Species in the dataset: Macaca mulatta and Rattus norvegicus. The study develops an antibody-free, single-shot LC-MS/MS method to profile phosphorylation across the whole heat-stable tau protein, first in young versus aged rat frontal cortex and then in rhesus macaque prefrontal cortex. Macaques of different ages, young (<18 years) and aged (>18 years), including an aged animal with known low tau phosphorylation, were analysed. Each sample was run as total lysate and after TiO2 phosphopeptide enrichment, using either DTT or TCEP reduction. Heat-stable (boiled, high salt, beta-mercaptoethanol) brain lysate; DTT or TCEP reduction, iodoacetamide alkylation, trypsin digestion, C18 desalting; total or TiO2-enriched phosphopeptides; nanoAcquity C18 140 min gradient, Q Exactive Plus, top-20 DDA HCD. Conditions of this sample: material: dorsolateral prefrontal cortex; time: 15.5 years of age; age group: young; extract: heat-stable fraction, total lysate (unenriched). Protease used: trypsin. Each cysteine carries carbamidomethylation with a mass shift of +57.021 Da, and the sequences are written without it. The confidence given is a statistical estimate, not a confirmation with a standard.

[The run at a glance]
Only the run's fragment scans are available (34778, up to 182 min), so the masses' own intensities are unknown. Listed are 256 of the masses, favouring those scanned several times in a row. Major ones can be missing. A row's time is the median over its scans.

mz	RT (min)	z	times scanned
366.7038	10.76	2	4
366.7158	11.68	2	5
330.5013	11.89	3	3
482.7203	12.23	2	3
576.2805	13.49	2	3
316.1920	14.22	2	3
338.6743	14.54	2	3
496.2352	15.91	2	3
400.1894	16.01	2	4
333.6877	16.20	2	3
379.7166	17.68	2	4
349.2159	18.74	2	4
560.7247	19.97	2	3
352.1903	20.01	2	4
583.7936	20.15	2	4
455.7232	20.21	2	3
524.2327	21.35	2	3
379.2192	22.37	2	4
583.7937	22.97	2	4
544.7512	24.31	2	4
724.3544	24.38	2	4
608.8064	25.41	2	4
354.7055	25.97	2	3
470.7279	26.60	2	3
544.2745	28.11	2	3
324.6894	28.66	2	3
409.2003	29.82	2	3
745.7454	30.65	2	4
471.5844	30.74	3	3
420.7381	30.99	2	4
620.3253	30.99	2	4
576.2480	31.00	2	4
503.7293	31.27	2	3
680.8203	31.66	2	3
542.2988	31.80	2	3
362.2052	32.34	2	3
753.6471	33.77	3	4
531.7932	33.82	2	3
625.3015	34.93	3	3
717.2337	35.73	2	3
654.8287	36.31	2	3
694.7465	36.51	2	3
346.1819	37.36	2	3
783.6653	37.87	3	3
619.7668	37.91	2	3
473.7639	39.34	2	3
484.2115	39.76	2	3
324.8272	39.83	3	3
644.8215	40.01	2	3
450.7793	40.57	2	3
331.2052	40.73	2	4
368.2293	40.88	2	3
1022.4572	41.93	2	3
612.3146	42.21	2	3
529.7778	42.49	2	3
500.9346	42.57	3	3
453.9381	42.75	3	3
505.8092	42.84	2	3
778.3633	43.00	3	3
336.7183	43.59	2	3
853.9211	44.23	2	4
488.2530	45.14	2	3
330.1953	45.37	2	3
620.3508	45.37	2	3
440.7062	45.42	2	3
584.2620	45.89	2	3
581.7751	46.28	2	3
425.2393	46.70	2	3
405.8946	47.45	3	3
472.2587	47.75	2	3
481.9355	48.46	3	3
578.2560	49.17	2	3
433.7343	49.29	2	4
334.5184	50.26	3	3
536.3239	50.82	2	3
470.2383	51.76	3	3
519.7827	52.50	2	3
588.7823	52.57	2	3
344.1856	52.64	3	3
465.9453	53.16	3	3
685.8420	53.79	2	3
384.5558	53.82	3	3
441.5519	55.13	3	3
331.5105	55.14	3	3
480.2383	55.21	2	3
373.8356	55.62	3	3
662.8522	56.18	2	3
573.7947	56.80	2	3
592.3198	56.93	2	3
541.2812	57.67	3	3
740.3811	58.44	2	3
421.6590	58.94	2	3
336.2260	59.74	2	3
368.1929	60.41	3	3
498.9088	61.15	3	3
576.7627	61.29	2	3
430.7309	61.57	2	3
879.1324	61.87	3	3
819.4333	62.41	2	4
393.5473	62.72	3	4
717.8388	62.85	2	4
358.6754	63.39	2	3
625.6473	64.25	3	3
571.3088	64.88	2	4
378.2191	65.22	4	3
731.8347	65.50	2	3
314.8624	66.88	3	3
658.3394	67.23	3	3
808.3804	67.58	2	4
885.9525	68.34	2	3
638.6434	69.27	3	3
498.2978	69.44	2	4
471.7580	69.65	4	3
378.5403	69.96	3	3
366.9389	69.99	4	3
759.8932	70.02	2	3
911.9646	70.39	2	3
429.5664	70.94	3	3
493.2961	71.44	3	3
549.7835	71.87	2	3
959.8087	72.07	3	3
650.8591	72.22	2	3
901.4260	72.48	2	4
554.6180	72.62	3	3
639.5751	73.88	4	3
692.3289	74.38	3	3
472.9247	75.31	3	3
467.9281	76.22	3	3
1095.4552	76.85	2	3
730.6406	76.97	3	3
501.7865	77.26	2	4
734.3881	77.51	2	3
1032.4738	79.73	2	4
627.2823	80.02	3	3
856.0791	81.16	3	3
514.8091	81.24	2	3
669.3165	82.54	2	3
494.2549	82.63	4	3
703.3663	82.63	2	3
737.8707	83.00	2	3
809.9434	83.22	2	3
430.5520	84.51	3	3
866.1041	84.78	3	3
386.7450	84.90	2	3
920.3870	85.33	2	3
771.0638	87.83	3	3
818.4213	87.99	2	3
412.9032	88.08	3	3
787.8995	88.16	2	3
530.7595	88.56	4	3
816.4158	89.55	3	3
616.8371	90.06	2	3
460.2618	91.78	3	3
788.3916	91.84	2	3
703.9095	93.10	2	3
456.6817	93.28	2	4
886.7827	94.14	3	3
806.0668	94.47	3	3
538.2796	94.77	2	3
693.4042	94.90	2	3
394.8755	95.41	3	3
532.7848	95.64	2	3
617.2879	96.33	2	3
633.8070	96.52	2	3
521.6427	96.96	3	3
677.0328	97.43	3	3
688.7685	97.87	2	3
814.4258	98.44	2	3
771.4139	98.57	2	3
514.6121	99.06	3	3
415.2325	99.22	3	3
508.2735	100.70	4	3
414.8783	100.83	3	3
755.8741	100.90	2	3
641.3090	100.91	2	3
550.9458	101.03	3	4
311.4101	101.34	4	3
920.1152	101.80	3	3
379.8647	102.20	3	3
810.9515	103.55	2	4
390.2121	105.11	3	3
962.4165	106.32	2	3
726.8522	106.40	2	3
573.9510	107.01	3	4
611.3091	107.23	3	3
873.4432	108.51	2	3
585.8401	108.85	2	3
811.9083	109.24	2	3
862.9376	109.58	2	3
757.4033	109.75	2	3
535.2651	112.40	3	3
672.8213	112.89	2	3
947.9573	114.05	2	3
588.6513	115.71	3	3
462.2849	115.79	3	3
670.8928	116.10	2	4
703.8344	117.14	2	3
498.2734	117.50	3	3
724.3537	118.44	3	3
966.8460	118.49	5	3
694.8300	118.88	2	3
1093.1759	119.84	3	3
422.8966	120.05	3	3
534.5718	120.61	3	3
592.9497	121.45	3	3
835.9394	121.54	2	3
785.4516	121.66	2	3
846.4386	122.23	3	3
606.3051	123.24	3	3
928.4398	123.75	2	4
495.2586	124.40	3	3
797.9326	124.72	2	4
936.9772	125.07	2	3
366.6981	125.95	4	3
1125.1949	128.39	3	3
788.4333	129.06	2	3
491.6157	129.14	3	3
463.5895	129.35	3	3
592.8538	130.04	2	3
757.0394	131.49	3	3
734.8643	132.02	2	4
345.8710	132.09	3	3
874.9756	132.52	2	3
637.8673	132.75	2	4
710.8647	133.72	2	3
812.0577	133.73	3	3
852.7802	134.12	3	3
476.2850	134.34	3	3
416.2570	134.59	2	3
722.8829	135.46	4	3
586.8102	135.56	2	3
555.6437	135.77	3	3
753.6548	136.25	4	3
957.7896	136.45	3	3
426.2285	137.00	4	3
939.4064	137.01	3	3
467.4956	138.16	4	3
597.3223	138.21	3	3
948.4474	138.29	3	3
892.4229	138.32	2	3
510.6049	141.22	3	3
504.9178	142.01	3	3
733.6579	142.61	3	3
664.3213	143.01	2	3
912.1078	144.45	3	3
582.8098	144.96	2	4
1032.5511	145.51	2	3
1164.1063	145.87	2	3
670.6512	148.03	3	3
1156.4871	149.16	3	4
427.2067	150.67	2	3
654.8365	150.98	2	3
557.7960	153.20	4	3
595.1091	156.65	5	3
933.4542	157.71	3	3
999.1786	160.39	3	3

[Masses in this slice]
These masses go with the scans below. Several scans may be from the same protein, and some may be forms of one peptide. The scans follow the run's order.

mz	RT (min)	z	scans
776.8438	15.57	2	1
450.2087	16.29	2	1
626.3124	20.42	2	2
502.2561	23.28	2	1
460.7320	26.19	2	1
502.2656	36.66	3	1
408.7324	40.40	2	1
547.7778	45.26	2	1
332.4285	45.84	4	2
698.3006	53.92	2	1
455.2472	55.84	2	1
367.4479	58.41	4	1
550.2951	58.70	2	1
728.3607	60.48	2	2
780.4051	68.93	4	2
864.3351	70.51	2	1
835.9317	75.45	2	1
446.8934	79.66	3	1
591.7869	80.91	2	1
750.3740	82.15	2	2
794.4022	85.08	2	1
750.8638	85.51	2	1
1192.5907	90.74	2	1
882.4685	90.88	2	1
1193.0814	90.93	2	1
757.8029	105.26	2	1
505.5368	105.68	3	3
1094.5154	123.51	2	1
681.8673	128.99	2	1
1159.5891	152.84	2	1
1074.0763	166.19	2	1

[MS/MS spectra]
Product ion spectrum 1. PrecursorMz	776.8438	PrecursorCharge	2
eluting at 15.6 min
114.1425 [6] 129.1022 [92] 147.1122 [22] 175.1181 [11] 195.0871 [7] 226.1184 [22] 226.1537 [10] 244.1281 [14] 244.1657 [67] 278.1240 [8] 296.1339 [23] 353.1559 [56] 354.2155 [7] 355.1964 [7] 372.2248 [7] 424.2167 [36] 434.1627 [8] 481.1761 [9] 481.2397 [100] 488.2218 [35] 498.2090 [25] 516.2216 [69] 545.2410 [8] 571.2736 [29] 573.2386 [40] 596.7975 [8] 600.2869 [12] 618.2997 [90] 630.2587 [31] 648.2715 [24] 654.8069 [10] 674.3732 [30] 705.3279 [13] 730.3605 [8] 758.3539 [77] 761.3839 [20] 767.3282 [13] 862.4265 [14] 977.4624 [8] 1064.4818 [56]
Fragment ions:
- 147.1122: y1
- 244.1657: y2
- 372.2248: y3
- 761.3839: y7
- 862.4265: y8
- 977.4624: y9
- 1064.4818: y10
- 596.7975: y11++
- 129.1022: y1-H2O
- 226.1537: y2-H2O
- 354.2155: y3-H2O
- 355.1964: y3-NH3
- 767.3282: precursor-H2O++
Matches: {"EDDKSDTSSSQQPK at M+1": "99%"}

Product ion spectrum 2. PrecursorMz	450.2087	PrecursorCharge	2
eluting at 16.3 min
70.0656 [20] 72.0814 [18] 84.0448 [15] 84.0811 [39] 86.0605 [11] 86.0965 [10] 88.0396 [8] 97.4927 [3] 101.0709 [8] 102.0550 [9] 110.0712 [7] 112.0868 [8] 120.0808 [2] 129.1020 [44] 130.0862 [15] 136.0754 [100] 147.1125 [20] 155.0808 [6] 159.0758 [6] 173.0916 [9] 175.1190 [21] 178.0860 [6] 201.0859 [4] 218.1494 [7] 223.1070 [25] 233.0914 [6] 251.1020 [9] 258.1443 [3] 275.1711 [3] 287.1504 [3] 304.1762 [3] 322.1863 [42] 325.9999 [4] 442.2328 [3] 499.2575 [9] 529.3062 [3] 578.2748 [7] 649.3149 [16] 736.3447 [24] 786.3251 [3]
Fragment ions:
- 147.1125: y1
- 275.1711: y2
- 578.2748: y5
- 649.3149: y6
- 736.3447: y7
- 251.1020: b2
- 129.1020: y1-H2O
- 130.0862: y1-NH3
- 258.1443: y2-NH3
- 233.0914: b2-H2O
- 223.1070: a2
- 159.0758: SA internal
- 173.0916: AE-CO internal
- 201.0859: AE internal
- 84.0448: E-H2O immonium
- 84.0811: K-NH3 immonium
- 101.0709: Q immonium
- 102.0550: E immonium
- 136.0754: Y immonium
Matches: {"YSAESSQK": "99%"}

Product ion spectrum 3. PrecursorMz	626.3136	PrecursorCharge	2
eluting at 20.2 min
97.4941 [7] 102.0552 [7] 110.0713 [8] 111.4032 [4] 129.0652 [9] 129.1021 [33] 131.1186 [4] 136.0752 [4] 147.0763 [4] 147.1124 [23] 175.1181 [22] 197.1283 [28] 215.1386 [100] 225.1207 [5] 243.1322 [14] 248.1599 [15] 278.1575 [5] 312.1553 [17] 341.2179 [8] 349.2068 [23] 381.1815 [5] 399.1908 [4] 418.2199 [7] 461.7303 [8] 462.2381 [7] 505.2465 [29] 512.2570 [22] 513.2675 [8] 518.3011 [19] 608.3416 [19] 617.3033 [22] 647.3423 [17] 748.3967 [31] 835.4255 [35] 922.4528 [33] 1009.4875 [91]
Fragment ions:
- 175.1181: y1
- 518.3011: y4
- 647.3423: y5
- 748.3967: y6
- 835.4255: y7
- 418.2199: y7++
- 922.4528: y8
- 461.7303: y8++
- 1009.4875: y9
- 505.2465: y9++
- 243.1322: b2
- 225.1207: b2-H2O
- 312.1553: b3-H2O
- 399.1908: b4-H2O
- 102.0552: a1
- 215.1386: a2
- 617.3033: precursor-H2O++
Matches: {"EISSSTESQKR": "99%"}

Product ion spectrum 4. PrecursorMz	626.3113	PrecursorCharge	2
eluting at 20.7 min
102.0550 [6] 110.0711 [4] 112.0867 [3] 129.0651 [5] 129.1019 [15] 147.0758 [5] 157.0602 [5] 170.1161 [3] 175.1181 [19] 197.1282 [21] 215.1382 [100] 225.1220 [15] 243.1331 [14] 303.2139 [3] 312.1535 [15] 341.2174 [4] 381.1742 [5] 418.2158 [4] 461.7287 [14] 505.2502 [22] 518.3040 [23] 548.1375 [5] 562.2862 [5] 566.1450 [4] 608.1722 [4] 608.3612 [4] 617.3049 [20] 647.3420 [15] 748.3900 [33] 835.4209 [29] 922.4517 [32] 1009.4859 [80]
The same precursor as scan 3. Recurring here: scan 3's y5, y6, y7, y7++, y8, y8++, y9 and y9++.
Fragment ions:
- 175.1181: y1
- 303.2139: y2
- 518.3040: y4
- 647.3420: y5
- 748.3900: y6
- 835.4209: y7
- 418.2158: y7++
- 922.4517: y8
- 461.7287: y8++
- 1009.4859: y9
- 505.2502: y9++
- 243.1331: b2
- 225.1220: b2-H2O
- 312.1535: b3-H2O
- 102.0550: a1
- 215.1382: a2
- 617.3049: precursor-H2O++
- 112.0867: R-NH3 immonium
Matches: {"EISSSTESQKR": "99%"}

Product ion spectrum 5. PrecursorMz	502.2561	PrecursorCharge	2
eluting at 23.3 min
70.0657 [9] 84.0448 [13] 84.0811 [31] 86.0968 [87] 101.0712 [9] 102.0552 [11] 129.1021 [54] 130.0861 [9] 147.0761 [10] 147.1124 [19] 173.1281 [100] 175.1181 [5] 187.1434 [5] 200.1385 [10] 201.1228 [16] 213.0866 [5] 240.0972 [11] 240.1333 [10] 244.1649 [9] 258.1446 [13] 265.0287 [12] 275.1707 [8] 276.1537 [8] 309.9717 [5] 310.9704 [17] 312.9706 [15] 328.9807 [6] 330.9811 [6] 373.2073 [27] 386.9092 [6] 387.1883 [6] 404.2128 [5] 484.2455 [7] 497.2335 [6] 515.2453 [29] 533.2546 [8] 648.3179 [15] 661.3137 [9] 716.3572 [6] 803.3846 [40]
Fragment ions:
- 147.1124: y1
- 276.1537: y2
- 373.2073: y3
- 716.3572: y6
- 803.3846: y7
- 201.1228: b2
- 129.1021: y1-H2O
- 130.0861: y1-NH3
- 258.1446: y2-H2O
- 173.1281: a2
- 70.0657: P immonium
- 84.0448: E-H2O immonium
- 84.0811: K-NH3 immonium
- 86.0968: L/I immonium
- 101.0712: Q immonium
- 102.0552: E immonium
Matches: {"SISSQQPEK": "99%"}

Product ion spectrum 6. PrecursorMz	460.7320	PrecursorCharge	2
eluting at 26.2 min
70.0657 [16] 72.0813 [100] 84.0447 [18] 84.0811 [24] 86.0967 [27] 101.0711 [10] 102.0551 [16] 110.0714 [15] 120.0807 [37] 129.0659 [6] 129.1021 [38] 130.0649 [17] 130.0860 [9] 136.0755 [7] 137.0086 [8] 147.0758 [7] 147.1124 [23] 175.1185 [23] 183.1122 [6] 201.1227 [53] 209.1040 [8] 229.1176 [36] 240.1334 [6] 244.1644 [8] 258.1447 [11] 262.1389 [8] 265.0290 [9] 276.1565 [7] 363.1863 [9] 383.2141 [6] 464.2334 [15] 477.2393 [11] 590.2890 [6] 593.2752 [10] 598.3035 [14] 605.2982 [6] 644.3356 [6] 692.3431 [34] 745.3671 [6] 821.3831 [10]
Fragment ions:
- 147.1124: y1
- 262.1389: y2
- 363.1863: y3
- 464.2334: y4
- 593.2752: y5
- 692.3431: y6
- 821.3831: y7
- 229.1176: b2
- 129.1021: y1-H2O
- 130.0860: y1-NH3
- 201.1227: a2
- 72.0813: V immonium
- 84.0447: E-H2O immonium
- 84.0811: K-NH3 immonium
- 102.0551: E immonium
Matches: {"VEVETTDK": "99%"}

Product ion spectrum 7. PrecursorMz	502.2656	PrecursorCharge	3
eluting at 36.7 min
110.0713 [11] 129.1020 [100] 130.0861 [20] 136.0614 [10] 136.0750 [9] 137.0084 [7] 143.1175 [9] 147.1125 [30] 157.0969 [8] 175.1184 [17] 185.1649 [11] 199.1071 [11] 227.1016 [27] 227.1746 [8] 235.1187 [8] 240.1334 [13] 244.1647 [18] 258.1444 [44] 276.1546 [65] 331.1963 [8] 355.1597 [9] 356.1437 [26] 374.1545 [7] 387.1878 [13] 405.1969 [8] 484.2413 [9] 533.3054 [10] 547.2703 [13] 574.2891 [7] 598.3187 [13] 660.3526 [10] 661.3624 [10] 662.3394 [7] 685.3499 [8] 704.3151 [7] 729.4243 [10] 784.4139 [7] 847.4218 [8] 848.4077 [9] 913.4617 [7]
Fragment ions:
- 147.1125: y1
- 244.1647: y2
- 598.3187: y5
- 685.3499: y6
- 784.4139: y7
- 913.4617: y8
- 574.2891: y10++
- 129.1020: y1-H2O
- 130.0861: y1-NH3
- 484.2413: y4-NH3
- 355.1597: PEQ internal
- 110.0713: H immonium
Matches: {"KTQPHEVSPEQPK": "99%"}

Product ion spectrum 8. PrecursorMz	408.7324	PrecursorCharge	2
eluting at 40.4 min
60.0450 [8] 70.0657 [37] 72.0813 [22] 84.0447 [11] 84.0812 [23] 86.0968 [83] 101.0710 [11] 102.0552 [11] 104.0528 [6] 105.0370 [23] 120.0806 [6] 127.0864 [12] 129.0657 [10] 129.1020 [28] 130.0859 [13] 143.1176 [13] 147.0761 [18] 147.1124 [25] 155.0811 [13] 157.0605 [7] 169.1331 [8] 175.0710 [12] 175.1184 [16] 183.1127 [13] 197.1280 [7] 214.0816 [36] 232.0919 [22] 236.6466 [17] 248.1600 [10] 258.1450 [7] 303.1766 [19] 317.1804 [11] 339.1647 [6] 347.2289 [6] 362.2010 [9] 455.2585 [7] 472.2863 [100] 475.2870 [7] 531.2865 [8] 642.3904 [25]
Fragment ions:
- 175.1184: y1
- 472.2863: y4
- 236.6466: y4++
- 642.3904: y6
- 175.0710: b2
- 232.0919: b3
- 455.2585: y4-NH3
- 157.0605: b2-H2O
- 214.0816: b3-H2O
- 60.0450: a1
- 147.0761: a2
- 169.1331: PV-CO internal
- 197.1280: PV internal
- 258.1450: SGL internal
- 70.0657: P immonium
- 72.0813: V immonium
- 86.0968: L/I immonium
Matches: {"SSGLPVTR": "98%"}

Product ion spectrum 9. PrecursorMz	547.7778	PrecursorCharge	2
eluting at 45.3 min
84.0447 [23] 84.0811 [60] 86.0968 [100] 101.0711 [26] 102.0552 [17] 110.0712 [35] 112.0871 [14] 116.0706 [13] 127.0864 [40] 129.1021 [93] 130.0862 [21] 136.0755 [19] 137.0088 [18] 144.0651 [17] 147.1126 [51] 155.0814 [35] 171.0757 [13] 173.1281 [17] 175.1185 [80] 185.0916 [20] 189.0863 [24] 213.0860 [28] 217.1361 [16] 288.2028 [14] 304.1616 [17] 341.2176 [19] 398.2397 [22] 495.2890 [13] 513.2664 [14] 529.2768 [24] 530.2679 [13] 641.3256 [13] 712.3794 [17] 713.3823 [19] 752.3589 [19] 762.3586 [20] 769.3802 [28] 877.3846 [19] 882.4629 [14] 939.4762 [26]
Fragment ions:
- 147.1126: y1
- 341.2176: y3
- 398.2397: y4
- 513.2664: y5
- 641.3256: y6
- 769.3802: y7
- 882.4629: y8
- 213.0860: b2
- 129.1021: y1-H2O
- 130.0862: y1-NH3
- 752.3589: y7-NH3
- 185.0916: a2
- 84.0447: Q-NH3 immonium
- 84.0811: K-NH3 immonium
- 86.0968: L/I immonium
- 101.0711: Q immonium
Matches: {"DPLQQDGPPK": "99%"}

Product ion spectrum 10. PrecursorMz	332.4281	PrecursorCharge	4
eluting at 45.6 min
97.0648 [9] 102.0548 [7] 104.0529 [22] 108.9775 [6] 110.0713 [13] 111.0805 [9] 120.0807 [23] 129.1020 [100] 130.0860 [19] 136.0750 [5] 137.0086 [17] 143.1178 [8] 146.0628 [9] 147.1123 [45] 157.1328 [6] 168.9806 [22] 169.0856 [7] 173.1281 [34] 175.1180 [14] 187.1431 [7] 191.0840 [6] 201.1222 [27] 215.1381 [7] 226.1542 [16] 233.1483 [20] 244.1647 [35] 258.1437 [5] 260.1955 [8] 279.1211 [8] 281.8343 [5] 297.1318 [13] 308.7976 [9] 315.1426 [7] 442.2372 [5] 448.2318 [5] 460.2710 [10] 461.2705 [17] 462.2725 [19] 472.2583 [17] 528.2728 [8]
Fragment ions:
- 147.1123: y1
- 244.1647: y2
- 472.2583: y4
- 442.2372: y8++
- 129.1020: y1-H2O
- 130.0860: y1-NH3
- 226.1542: y2-H2O
- 191.0840: a2
- 104.0529: M immonium
Matches: {"MSPKPDAKPMPK": "90%"}

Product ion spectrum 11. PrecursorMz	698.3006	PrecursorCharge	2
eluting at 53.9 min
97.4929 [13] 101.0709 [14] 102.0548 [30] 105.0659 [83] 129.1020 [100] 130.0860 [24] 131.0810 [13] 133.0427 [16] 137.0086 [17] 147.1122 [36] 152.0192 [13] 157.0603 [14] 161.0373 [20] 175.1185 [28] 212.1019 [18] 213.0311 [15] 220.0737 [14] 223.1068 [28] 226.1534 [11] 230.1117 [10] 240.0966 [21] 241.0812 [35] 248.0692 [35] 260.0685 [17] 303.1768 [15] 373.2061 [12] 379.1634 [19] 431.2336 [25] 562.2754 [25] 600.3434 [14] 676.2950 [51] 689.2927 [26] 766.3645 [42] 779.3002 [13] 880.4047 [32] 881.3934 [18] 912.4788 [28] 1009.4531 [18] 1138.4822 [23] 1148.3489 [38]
Fragment ions:
- 175.1185: y1
- 303.1768: y2
- 431.2336: y3
- 562.2754: y4
- 766.3645: y6
- 880.4047: y7
- 1009.4531: y8
- 1138.4822: y9
- 240.0966: b2-H2O
- 241.0812: b2-NH3
- 101.0709: a1
- 230.1117: a2
- 689.2927: precursor-H2O++
- 102.0548: E immonium
Matches: {"QEEENGFMQQR": "99%"}

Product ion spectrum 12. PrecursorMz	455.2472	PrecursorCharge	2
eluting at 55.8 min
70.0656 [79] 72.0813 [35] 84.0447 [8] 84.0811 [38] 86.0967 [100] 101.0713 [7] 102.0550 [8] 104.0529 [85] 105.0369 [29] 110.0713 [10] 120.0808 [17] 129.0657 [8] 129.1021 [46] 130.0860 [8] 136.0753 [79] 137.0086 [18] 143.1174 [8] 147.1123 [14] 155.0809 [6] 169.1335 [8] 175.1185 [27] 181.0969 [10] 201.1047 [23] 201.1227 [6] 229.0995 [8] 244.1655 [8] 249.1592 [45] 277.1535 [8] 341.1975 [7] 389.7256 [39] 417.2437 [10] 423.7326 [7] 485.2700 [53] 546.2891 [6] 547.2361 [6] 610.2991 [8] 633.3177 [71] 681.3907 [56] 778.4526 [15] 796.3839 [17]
Fragment ions:
- 147.1123: y1
- 244.1655: y2
- 485.2700: y5
- 681.3907: y7
- 341.1975: y7++
- 389.7256: y8++
- 229.0995: b2
- 129.1021: y1-H2O
- 130.0860: y1-NH3
- 201.1047: a2
- 155.0809: GP internal
- 70.0656: P immonium
- 72.0813: V immonium
- 84.0811: K-NH3 immonium
- 104.0529: M immonium
Matches: {"MPPVPSGPK": "99%"}

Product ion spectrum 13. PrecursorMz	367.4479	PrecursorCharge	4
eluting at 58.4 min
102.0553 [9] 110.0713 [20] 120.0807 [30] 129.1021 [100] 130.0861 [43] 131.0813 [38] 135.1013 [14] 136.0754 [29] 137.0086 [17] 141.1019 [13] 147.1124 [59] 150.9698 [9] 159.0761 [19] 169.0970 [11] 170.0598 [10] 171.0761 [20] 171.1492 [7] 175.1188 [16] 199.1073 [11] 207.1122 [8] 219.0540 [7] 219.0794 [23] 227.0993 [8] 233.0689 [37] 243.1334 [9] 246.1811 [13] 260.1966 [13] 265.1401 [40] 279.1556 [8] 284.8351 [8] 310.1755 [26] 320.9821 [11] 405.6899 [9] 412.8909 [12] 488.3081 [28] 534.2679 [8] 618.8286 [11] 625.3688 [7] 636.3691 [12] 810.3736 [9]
Fragment ions:
- 147.1124: y1
- 260.1966: y2
- 488.3081: y4
- 625.3688: y5
- 618.8286: y10++
- 412.8909: y10+++
- 159.0761: b2
- 129.1021: y1-H2O
- 130.0861: y1-NH3
- 131.0813: a2
- 102.0553: E immonium
- 110.0713: H immonium
Matches: {"ASAPEEQKHDLLK at M+1": "99%"}

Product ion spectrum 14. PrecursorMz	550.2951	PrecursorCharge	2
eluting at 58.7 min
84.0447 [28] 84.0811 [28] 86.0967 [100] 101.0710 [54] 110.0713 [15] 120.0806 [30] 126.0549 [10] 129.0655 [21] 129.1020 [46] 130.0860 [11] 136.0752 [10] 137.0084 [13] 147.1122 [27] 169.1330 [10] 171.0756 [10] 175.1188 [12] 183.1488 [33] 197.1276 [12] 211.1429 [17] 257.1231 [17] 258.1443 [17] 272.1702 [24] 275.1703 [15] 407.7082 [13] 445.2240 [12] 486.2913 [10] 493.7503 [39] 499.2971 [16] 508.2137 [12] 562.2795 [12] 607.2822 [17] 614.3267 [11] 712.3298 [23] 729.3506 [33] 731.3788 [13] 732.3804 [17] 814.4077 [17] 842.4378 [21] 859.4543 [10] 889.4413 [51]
Fragment ions:
- 147.1122: y1
- 275.1703: y2
- 562.2795: y5
- 889.4413: y8
- 445.2240: y8++
- 493.7503: y9++
- 211.1429: b2
- 129.1020: y1-H2O
- 130.0860: y1-NH3
- 258.1443: y2-NH3
- 183.1488: a2
- 84.0447: Q-NH3 immonium
- 84.0811: K-NH3 immonium
- 86.0967: L/I immonium
- 101.0710: Q immonium
Matches: {"IPPMVATDQK": "99%"}

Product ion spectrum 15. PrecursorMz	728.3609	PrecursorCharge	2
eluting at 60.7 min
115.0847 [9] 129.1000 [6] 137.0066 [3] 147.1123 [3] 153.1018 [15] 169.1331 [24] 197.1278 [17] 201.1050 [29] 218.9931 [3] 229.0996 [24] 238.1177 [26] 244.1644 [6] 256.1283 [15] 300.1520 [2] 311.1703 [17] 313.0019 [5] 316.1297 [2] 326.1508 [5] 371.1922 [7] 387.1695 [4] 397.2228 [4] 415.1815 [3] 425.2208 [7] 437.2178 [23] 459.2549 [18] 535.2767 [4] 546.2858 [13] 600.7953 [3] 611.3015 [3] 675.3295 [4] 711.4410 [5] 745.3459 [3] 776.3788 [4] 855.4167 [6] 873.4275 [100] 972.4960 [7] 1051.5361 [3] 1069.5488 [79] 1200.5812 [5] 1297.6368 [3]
Fragment ions:
- 147.1123: y1
- 459.2549: y4
- 546.2858: y5
- 675.3295: y6
- 776.3788: y7
- 873.4275: y8
- 437.2178: y8++
- 972.4960: y9
- 1069.5488: y10
- 535.2767: y10++
- 1200.5812: y11
- 600.7953: y11++
- 1297.6368: y12
- 256.1283: b3
- 387.1695: b4
- 129.1000: y1-H2O
- 855.4167: y8-H2O
- 1051.5361: y10-H2O
- 238.1177: b3-H2O
- 169.1331: PV-CO internal
- 197.1278: PV internal
- 201.1050: PM-CO internal
- 229.0996: PM internal
- 316.1297: SPM internal
- 326.1508: PMP internal
- 415.1815: PTES internal
- 425.2208: PMPV internal
- 611.3015: PVPTES internal
Matches: {"ASPMPVPTESPSQK": "99%"}

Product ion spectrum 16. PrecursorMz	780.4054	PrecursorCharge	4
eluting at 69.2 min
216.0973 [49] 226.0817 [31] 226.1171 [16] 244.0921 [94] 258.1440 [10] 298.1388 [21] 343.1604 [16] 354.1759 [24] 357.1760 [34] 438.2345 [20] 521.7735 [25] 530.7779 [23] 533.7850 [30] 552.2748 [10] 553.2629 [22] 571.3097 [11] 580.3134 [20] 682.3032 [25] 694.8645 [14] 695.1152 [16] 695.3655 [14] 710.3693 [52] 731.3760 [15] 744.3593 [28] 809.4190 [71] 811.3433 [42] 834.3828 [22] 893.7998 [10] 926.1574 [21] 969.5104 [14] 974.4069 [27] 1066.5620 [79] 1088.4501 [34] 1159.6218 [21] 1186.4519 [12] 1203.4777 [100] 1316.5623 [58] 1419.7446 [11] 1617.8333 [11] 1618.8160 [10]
Fragment ions:
- 744.3593: y6
- 969.5104: y8
- 1066.5620: y9
- 533.7850: y9++
- 710.3693: y12++
- 1617.8333: y14
- 809.4190: y14++
- 893.7998: y25+++
- 926.1574: y26+++
- 343.1604: b4
- 354.1759: PQQ internal
- 552.2748: PTPQQ internal
Matches: {"GSPTPPGPRPTAGQTVPTPQQPPKPQEQSR": "60%", "something unlisted": "40%"}

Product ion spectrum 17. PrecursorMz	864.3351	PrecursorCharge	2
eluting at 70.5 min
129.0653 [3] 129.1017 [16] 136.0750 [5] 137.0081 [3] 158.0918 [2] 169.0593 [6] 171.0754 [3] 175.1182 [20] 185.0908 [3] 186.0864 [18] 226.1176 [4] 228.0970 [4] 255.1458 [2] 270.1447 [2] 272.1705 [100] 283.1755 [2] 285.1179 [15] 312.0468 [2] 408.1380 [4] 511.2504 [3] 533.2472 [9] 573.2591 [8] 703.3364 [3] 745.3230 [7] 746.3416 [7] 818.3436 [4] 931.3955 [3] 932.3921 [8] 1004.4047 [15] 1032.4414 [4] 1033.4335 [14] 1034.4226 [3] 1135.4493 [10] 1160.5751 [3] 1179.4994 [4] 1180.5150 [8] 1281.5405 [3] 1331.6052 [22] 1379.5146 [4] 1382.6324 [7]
Fragment ions:
- 175.1182: y1
- 272.1705: y2
- 573.2591: y5
- 818.3436: y7
- 1004.4047: y9
- 1135.4493: y10
- 1379.5146: y12
- 186.0864: b2
- 255.1458: y2-NH3
- 169.0593: b2-NH3
- 158.0918: a2
- 408.1380: YDE internal
- 136.0750: Y immonium
Matches: {"GQYDEMGENMADDPR": "99%"}

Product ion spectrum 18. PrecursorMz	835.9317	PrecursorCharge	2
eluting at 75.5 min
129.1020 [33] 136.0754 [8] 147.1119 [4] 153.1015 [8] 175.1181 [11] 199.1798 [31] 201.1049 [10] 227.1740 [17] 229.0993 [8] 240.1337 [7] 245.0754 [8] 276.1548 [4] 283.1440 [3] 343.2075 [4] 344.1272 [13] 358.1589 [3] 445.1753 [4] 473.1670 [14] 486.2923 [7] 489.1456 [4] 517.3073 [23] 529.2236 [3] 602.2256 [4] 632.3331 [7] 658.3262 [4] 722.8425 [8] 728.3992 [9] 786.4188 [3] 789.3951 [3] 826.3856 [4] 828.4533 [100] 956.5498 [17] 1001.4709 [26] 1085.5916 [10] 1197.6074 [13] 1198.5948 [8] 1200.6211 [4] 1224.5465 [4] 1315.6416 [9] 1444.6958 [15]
Fragment ions:
- 175.1181: y1
- 517.3073: y5
- 632.3331: y6
- 828.4533: y8
- 956.5498: y9
- 1085.5916: y10
- 1200.6211: y11
- 1315.6416: y12
- 658.3262: y12++
- 1444.6958: y13
- 722.8425: y13++
- 227.1740: b2
- 826.3856: b7-NH3
- 199.1798: a2
- 245.0754: ED internal
- 358.1589: IED internal
- 489.1456: EDDE internal
Matches: {"IIEDDEKPVDLTAGR": "99%"}

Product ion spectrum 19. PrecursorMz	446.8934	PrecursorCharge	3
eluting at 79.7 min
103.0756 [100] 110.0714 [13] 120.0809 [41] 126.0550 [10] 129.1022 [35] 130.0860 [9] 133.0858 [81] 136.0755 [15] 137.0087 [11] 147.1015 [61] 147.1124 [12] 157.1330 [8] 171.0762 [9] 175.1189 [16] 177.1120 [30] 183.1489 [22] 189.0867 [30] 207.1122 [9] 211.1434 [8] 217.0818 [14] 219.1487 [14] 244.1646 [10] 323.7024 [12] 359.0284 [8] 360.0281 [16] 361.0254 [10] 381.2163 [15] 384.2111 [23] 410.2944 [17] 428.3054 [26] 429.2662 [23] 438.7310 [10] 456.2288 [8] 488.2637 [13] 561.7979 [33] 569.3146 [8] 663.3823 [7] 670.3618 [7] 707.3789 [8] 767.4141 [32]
Fragment ions:
- 175.1189: y1
- 323.7024: y5++
- 381.2163: y6++
- 438.7310: y7++
- 488.2637: y8++
- 561.7979: y9++
- 217.0818: b2
- 189.0867: a2
- 120.0809: F immonium
Matches: {"SEFVDDITTRR": "99%"}

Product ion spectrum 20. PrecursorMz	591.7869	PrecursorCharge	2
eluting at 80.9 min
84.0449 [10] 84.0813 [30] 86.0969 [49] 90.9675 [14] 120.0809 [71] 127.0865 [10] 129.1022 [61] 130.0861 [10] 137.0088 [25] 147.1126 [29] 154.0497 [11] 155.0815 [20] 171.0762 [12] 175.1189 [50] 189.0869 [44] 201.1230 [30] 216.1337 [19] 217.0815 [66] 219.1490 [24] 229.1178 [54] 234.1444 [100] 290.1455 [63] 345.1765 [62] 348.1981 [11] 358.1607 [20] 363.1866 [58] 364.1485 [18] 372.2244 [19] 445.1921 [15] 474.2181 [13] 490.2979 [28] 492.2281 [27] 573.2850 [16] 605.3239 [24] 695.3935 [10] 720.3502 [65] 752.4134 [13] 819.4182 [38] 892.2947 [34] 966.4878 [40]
Fragment ions:
- 175.1189: y1
- 490.2979: y4
- 605.3239: y5
- 720.3502: y6
- 819.4182: y7
- 966.4878: y8
- 217.0815: b2
- 364.1485: b3
- 189.0869: a2
- 445.1921: DDIT internal
- 84.0449: E-H2O immonium
- 86.0969: L/I immonium
- 120.0809: F immonium
Matches: {"SEFVDDITTR": "99%"}

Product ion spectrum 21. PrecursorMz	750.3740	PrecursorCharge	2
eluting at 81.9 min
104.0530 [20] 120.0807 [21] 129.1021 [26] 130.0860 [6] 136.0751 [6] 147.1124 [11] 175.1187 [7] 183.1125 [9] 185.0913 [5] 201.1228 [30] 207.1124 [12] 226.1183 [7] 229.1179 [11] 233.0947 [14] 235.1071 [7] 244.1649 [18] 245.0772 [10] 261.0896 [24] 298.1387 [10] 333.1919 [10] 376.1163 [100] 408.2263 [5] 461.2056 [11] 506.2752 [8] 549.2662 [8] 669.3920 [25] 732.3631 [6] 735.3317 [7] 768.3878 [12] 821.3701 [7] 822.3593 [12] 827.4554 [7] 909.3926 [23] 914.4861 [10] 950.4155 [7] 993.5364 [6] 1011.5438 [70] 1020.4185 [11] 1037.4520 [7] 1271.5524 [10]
Fragment ions:
- 147.1124: y1
- 244.1649: y2
- 669.3920: y6
- 827.4554: y8
- 914.4861: y9
- 1011.5438: y10
- 506.2752: y10++
- 261.0896: b2
- 376.1163: b3
- 129.1021: y1-H2O
- 130.0860: y1-NH3
- 993.5364: y10-H2O
- 233.0947: a2
- 183.1125: SL-H2O internal
- 185.0913: PS internal
- 201.1228: SL internal
- 226.1183: PQ internal
- 245.0772: ED internal
- 104.0530: M immonium
Matches: {"MEDLPSGTPQSLPK": "99%"}
Looks chimeric with: EVSFQSSGESEWK (2+), giving b2 229.1179, y2 333.1919, y4 549.2662, y6 735.3317, b8 822.3593, y8 909.3926, y9 1037.4520, y11 1271.5524

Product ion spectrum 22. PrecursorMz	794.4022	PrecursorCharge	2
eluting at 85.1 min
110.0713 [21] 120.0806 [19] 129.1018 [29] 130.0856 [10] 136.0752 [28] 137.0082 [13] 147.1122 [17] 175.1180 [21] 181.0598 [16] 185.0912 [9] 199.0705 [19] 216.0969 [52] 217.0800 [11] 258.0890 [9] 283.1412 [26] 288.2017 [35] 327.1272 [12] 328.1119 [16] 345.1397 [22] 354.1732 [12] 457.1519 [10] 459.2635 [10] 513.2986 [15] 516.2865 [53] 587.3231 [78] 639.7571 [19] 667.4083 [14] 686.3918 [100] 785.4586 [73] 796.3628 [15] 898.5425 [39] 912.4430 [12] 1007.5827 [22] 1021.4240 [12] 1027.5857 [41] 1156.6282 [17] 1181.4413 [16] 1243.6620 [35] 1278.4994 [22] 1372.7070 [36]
Fragment ions:
- 175.1180: y1
- 288.2017: y2
- 459.2635: y5
- 516.2865: y6
- 587.3231: y7
- 686.3918: y8
- 785.4586: y9
- 898.5425: y10
- 1027.5857: y11
- 1156.6282: y12
- 1243.6620: y13
- 1372.7070: y14
- 216.0969: b2
- 345.1397: b3
- 199.0705: b2-NH3
- 327.1272: b3-H2O
- 328.1119: b3-NH3
- 217.0800: ES internal
Matches: {"SQESEELVVAGGGGLR": "99%"}

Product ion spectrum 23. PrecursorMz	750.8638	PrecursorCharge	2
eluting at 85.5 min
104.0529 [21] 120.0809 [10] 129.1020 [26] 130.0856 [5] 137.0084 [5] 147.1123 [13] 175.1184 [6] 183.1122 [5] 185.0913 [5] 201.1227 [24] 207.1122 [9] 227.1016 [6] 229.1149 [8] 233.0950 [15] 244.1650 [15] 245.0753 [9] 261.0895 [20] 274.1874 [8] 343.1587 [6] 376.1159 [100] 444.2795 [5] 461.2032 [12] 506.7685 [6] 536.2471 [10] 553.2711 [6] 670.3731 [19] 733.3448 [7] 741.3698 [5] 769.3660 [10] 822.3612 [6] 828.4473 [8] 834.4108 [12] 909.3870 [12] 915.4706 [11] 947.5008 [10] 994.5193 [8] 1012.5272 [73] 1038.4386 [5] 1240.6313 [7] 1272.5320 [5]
Compared with scan 21, this peptide measures about 0.98 Da heavier. Shared peaks include that scan's b2, b3, y1 and y2. Moved by the same mass, divided by the ion's charge: that scan's y6 to 670.3731, y8 to 828.4473, y9 to 915.4706, y10 to 1012.5272, y10++ to 506.7685.
Fragment ions:
- 147.1123: y1
- 244.1650: y2
- 444.2795: y4
- 670.3731: y6
- 828.4473: y8
- 915.4706: y9
- 1012.5272: y10
- 506.7685: y10++
- 1240.6313: y12
- 261.0895: b2
- 376.1159: b3
- 129.1020: y1-H2O
- 130.0856: y1-NH3
- 994.5193: y10-H2O
- 233.0950: a2
- 183.1122: SL-H2O internal
- 185.0913: PS internal
- 201.1227: SL internal
- 227.1016: PQ(deam) internal
- 245.0753: ED internal
- 343.1587: PSGT internal
- 104.0529: M immonium
Matches: {"MEDLPSGTPQ(deam)SLPK": "98%"}

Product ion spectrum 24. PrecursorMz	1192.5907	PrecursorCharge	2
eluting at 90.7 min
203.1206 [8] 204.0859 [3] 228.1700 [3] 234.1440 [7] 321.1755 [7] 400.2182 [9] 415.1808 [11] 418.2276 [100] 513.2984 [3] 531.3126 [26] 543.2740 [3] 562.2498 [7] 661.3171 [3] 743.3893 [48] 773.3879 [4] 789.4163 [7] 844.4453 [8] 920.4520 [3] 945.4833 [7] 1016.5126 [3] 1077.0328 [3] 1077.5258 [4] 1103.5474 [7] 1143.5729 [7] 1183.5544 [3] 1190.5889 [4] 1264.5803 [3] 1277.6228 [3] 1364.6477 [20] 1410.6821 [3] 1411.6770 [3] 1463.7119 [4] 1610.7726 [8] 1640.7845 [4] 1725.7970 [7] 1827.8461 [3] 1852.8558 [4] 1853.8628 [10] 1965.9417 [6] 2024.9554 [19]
Fragment ions:
- 234.1440: y2
- 321.1755: y3
- 418.2276: y4
- 531.3126: y5
- 743.3893: y7
- 844.4453: y8
- 945.4833: y9
- 1016.5126: y10
- 1103.5474: y11
- 1190.5889: y12
- 1277.6228: y13
- 1364.6477: y14
- 1463.7119: y15
- 1610.7726: y16
- 1725.7970: y17
- 2024.9554: y20
- 1077.0328: y21++
- 773.3879: b7
- 920.4520: b8
- 1640.7845: b16
- 1852.8558: b18
- 1965.9417: b19
- 400.2182: y4-H2O
- 513.2984: y5-H2O
- 543.2740: y11-H2O++
- 203.1206: a2
- 1183.5544: precursor-NH3++
- 228.1700: VK internal
- 415.1808: PTTD internal
- 562.2498: PTTDF internal
- 661.3171: PTTDFV internal
- 1077.5258: y21++ isotope
- 1853.8628: b18 isotope
Matches: {"MVKPTTDFVSSSSATTPDIPSSK at M+1": "99%"}

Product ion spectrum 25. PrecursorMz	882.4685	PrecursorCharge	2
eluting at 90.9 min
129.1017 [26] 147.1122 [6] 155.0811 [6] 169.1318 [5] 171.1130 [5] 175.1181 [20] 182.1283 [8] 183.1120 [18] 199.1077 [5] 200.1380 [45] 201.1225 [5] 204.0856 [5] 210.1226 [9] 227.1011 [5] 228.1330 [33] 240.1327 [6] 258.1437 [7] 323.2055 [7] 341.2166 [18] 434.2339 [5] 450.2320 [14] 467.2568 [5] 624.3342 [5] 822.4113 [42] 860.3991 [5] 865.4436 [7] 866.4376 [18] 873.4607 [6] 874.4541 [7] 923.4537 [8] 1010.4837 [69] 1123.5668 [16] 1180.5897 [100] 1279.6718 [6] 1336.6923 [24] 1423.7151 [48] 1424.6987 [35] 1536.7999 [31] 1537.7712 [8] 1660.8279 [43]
Fragment ions:
- 175.1181: y1
- 434.2339: y4
- 822.4113: y7
- 923.4537: y8
- 1010.4837: y9
- 1123.5668: y10
- 1180.5897: y11
- 1279.6718: y12
- 1336.6923: y13
- 1423.7151: y14
- 1536.7999: y15
- 228.1330: b2
- 341.2166: b3
- 210.1226: b2-H2O
- 323.2055: b3-H2O
- 467.2568: b5-H2O
- 624.3342: b7-NH3
- 200.1380: a2
- 873.4607: precursor-H2O++
- 171.1130: GI internal
- 183.1120: IS-H2O internal
- 199.1077: TP internal
- 201.1225: IS internal
- 240.1327: ISG-H2O internal
- 258.1437: ISG internal
Matches: {"QVISGVGISTPQYSTAR": "99%"}

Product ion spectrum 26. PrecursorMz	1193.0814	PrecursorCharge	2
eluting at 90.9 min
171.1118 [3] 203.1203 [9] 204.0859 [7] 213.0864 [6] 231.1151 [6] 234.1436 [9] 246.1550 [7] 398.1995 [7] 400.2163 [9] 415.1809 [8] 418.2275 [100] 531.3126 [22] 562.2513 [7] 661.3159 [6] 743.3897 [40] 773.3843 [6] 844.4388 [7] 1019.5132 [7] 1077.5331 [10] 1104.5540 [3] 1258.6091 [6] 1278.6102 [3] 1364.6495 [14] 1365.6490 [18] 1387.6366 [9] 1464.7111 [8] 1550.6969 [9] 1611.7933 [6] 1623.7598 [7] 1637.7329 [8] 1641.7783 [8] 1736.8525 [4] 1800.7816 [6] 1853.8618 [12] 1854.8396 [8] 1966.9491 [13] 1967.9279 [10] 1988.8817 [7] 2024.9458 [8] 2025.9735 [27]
Fragment ions:
- 234.1436: y2
- 418.2275: y4
- 531.3126: y5
- 743.3897: y7
- 844.4388: y8
- 1364.6495: y14
- 2024.9458: y20
- 231.1151: b2
- 773.3843: b7
- 1019.5132: b9
- 400.2163: y4-H2O
- 1623.7598: b16-NH3
- 203.1203: a2
- 213.0864: PD internal
- 415.1809: PTTD internal
- 562.2513: PTTDF internal
- 661.3159: PTTDFV internal
- 1365.6490: y14 isotope
Matches: {"MVKPTTDFVSSSSATTPDIPSSK at M+2": "90%"}

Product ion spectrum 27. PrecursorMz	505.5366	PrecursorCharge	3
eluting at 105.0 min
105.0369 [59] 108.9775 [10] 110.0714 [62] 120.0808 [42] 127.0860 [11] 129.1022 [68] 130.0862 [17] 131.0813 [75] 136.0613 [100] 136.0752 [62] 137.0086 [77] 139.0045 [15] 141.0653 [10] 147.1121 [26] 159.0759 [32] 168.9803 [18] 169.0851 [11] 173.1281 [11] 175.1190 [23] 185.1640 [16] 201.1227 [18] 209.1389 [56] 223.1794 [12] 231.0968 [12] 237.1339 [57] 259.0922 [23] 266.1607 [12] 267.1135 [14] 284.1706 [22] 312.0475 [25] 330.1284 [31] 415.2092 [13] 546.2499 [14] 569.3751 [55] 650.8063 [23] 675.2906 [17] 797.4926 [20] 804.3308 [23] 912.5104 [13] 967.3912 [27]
Fragment ions:
- 147.1121: y1
- 284.1706: y2
- 415.2092: y3
- 546.2499: y4
- 675.2906: y5
- 804.3308: y6
- 967.3912: y7
- 159.0759: b2
- 129.1022: y1-H2O
- 130.0862: y1-NH3
- 266.1607: y2-H2O
- 141.0653: b2-H2O
- 131.0813: a2
- 330.1284: AEE internal
- 110.0714: H immonium
- 136.0752: Y immonium
Matches: {"SAEEMYEEMMHK": "99%"}

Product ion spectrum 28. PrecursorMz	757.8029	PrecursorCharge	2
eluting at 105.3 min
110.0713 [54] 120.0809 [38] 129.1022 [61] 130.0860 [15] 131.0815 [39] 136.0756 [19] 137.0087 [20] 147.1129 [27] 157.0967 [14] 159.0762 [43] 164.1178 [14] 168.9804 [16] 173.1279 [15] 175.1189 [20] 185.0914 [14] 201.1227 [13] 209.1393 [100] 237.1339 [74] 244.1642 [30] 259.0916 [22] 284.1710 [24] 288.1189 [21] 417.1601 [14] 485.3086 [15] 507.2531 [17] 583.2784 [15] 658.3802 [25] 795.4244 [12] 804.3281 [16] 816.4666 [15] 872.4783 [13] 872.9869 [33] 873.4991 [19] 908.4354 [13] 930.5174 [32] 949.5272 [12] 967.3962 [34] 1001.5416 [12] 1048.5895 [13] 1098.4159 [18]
Same neutral mass as scan 27, in a different charge state and at about the same time. Recurring here: that scan's b2, y1, y2, y6 and y7.
Fragment ions:
- 147.1129: y1
- 284.1710: y2
- 804.3281: y6
- 967.3962: y7
- 159.0762: b2
- 288.1189: b3
- 417.1601: b4
- 129.1022: y1-H2O
- 130.0860: y1-NH3
- 131.0815: a2
- 110.0713: H immonium
- 136.0756: Y immonium
Matches: {"SAEEMYEEMMHK": "99%"}

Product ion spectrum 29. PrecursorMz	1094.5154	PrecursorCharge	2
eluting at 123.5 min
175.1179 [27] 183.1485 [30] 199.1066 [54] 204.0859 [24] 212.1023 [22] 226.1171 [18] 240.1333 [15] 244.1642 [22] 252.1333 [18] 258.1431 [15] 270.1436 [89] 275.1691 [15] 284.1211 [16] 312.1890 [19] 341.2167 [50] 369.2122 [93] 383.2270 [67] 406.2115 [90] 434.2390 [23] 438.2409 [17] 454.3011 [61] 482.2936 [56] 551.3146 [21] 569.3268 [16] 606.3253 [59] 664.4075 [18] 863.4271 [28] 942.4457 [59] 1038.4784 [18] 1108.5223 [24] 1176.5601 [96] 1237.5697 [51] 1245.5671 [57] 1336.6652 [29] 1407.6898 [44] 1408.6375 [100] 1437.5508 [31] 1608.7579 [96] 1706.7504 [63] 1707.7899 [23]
Fragment ions:
- 275.1691: y2
- 406.2115: y3
- 606.3253: y5
- 863.4271: y7
- 1176.5601: y10
- 1706.7504: y14
- 312.1890: b3
- 383.2270: b4
- 482.2936: b5
- 569.3268: b6
- 258.1431: y2-NH3
- 1245.5671: y11-H3PO4
- 1408.6375: y12-H3PO4
- 1608.7579: y14-H3PO4
- 551.3146: b6-H2O
- 664.4075: b7-H2O
- 183.1485: a2
- 454.3011: a5
- 199.1066: PT internal
- 252.1333: PTA-H2O internal
- 270.1436: PTA internal
- 369.2122: PTAV internal
Matches: {"LPTAVSLYS(ph)PTDEQSIMQK": "99%"}

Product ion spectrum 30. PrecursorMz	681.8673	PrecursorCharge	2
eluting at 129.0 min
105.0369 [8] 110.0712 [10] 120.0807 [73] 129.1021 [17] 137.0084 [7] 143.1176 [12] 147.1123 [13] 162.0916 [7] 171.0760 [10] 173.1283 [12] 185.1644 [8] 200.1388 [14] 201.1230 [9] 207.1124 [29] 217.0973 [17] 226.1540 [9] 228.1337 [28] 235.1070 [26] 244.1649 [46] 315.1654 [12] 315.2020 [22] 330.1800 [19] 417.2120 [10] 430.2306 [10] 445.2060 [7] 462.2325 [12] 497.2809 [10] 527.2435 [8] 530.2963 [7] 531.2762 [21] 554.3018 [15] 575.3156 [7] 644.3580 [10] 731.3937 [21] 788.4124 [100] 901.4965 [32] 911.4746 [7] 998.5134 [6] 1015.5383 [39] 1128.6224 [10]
Fragment ions:
- 147.1123: y1
- 244.1649: y2
- 315.2020: y3
- 430.2306: y4
- 531.2762: y5
- 644.3580: y6
- 731.3937: y7
- 788.4124: y8
- 901.4965: y9
- 1015.5383: y10
- 1128.6224: y11
- 235.1070: b2
- 462.2325: b4
- 575.3156: b5
- 129.1021: y1-H2O
- 226.1540: y2-H2O
- 998.5134: y10-NH3
- 217.0973: b2-H2O
- 330.1800: b3-H2O
- 445.2060: b4-NH3
- 207.1124: a2
- 173.1283: SL-CO internal
- 200.1388: LN-CO internal
- 201.1230: SL internal
- 228.1337: LN internal
- 315.1654: SLN internal
- 120.0807: F immonium
Matches: {"FSLNLGSITDAPK": "99%"}

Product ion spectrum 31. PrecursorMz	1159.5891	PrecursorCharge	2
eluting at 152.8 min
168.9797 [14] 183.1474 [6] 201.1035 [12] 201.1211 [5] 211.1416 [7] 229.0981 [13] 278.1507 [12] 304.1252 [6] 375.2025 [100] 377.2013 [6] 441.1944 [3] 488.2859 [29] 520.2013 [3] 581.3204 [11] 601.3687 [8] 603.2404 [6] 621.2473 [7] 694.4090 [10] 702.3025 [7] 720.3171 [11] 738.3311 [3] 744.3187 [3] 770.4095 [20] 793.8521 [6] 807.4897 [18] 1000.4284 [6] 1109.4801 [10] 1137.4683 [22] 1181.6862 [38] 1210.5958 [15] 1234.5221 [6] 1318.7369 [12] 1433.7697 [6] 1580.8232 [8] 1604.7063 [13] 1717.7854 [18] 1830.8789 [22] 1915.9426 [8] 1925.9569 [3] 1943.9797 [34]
Fragment ions:
- 278.1507: y2
- 375.2025: y3
- 488.2859: y4
- 601.3687: y5
- 1181.6862: y11
- 1318.7369: y12
- 1433.7697: y13
- 1580.8232: y14
- 738.3311: b7
- 1000.4284: b9
- 1137.4683: b10
- 1234.5221: b11
- 1604.7063: b15
- 1717.7854: b16
- 1830.8789: b17
- 1943.9797: b18
- 304.1252: b3-H2O
- 520.2013: b5-H2O
- 621.2473: b6-H2O
- 720.3171: b7-H2O
- 744.3187: b14-H2O++
- 793.8521: b15-H2O++
- 1925.9569: b18-H2O
- 1109.4801: a10
- 183.1474: LP-CO internal
- 201.1035: PM-CO internal
- 201.1211: TV internal
- 211.1416: LP internal
- 229.0981: PM internal
- 581.3204: PPSSVI internal
Matches: {"SSFSETVFDHPPSSVIILPMK": "99%"}

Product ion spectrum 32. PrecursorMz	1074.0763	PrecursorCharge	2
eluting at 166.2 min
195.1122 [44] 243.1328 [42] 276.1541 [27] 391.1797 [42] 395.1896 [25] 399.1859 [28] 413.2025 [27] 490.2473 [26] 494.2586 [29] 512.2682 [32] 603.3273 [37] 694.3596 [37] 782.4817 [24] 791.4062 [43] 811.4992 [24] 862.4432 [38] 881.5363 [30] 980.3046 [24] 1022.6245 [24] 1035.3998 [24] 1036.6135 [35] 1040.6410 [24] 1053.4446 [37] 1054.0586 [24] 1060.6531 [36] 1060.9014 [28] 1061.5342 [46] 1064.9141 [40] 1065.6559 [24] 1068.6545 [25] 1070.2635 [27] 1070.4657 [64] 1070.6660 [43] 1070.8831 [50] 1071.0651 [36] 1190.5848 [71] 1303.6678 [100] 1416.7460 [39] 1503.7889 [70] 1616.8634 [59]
Fragment ions:
- 276.1541: y2
- 391.1797: y3
- 490.2473: y4
- 603.3273: y5
- 791.4062: y7
- 862.4432: y8
- 1061.5342: y10
- 1190.5848: y11
- 1303.6678: y12
- 1416.7460: y13
- 1503.7889: y14
- 1616.8634: y15
- 243.1328: b2
- 413.2025: b4-H2O
- 512.2682: b5-H2O
Matches: {"LESTVLSILEAQASTLVDEK at M+1": "99%"}

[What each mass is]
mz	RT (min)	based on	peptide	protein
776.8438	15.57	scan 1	EDDKSDTSSSQQPK at M+1	PCLO
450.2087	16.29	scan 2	YSAESSQK	PCLO
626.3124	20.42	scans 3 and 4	EISSSTESQKR	PCLO
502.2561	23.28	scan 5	SISSQQPEK	PCLO
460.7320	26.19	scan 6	VEVETTDK	PCLO
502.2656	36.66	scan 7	KTQPHEVSPEQPK	PCLO
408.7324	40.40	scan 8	SSGLPVTR	PCLO
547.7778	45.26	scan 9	DPLQQDGPPK	PCLO
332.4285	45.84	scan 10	MSPKPDAKPMPK	PCLO
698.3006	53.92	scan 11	QEEENGFMQQR	PCLO
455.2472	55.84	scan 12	MPPVPSGPK	PCLO
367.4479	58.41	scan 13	ASAPEEQKHDLLK at M+1	PCLO
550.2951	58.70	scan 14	IPPMVATDQK	PCLO
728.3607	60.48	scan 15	ASPMPVPTESPSQK	PCLO
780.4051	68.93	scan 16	GSPTPPGPRPTAGQTVPTPQQPPKPQEQSR (uncertain)	PCLO, if the peptide is right
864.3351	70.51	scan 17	GQYDEMGENMADDPR	PCLO
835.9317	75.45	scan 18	IIEDDEKPVDLTAGR	PCLO
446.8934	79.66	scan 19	SEFVDDITTRR	PCLO
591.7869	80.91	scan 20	SEFVDDITTR	PCLO
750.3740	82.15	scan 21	MEDLPSGTPQSLPK	PCLO
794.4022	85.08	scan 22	SQESEELVVAGGGGLR	PCLO
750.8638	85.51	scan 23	MEDLPSGTPQ(deam)SLPK	PCLO
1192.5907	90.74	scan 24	MVKPTTDFVSSSSATTPDIPSSK at M+1	PCLO
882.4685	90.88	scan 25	QVISGVGISTPQYSTAR	PCLO
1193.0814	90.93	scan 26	MVKPTTDFVSSSSATTPDIPSSK at M+2	PCLO
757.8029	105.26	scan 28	SAEEMYEEMMHK	PCLO
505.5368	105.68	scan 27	SAEEMYEEMMHK	PCLO
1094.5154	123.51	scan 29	LPTAVSLYS(ph)PTDEQSIMQK	PCLO
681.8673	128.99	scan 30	FSLNLGSITDAPK	PCLO
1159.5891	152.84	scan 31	SSFSETVFDHPPSSVIILPMK	PCLO
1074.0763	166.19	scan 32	LESTVLSILEAQASTLVDEK at M+1	PCLO

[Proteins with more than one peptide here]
- Scans 1, 2, 3, 4, 5, 6, 7, 8, 9, 10, 11, 12, 13, 14, 15, 17, 18, 19, 20, 21, 22, 23, 24, 25, 26, 27, 28, 29, 30, 31 and 32: 27 peptides of Protein piccolo (PCLO, F7HKA9). These scans cover residues 228-246, 738-760, 840-851, 883-895, 1103-1125, 1163-1172, 1232-1244, 1273-1286, 1320-1333, 1390-1409, 1413-1425, 1475-1485, 1562-1572, 1628-1643, 1658-1665, 1864-1882, 1891-1902, 1955-1965, 2310-2330, 2447-2454, 2713-2720, 2900-2914, 3029-3045 and 3399-3413 of its 5181 residues. Scan 16 may belong here too.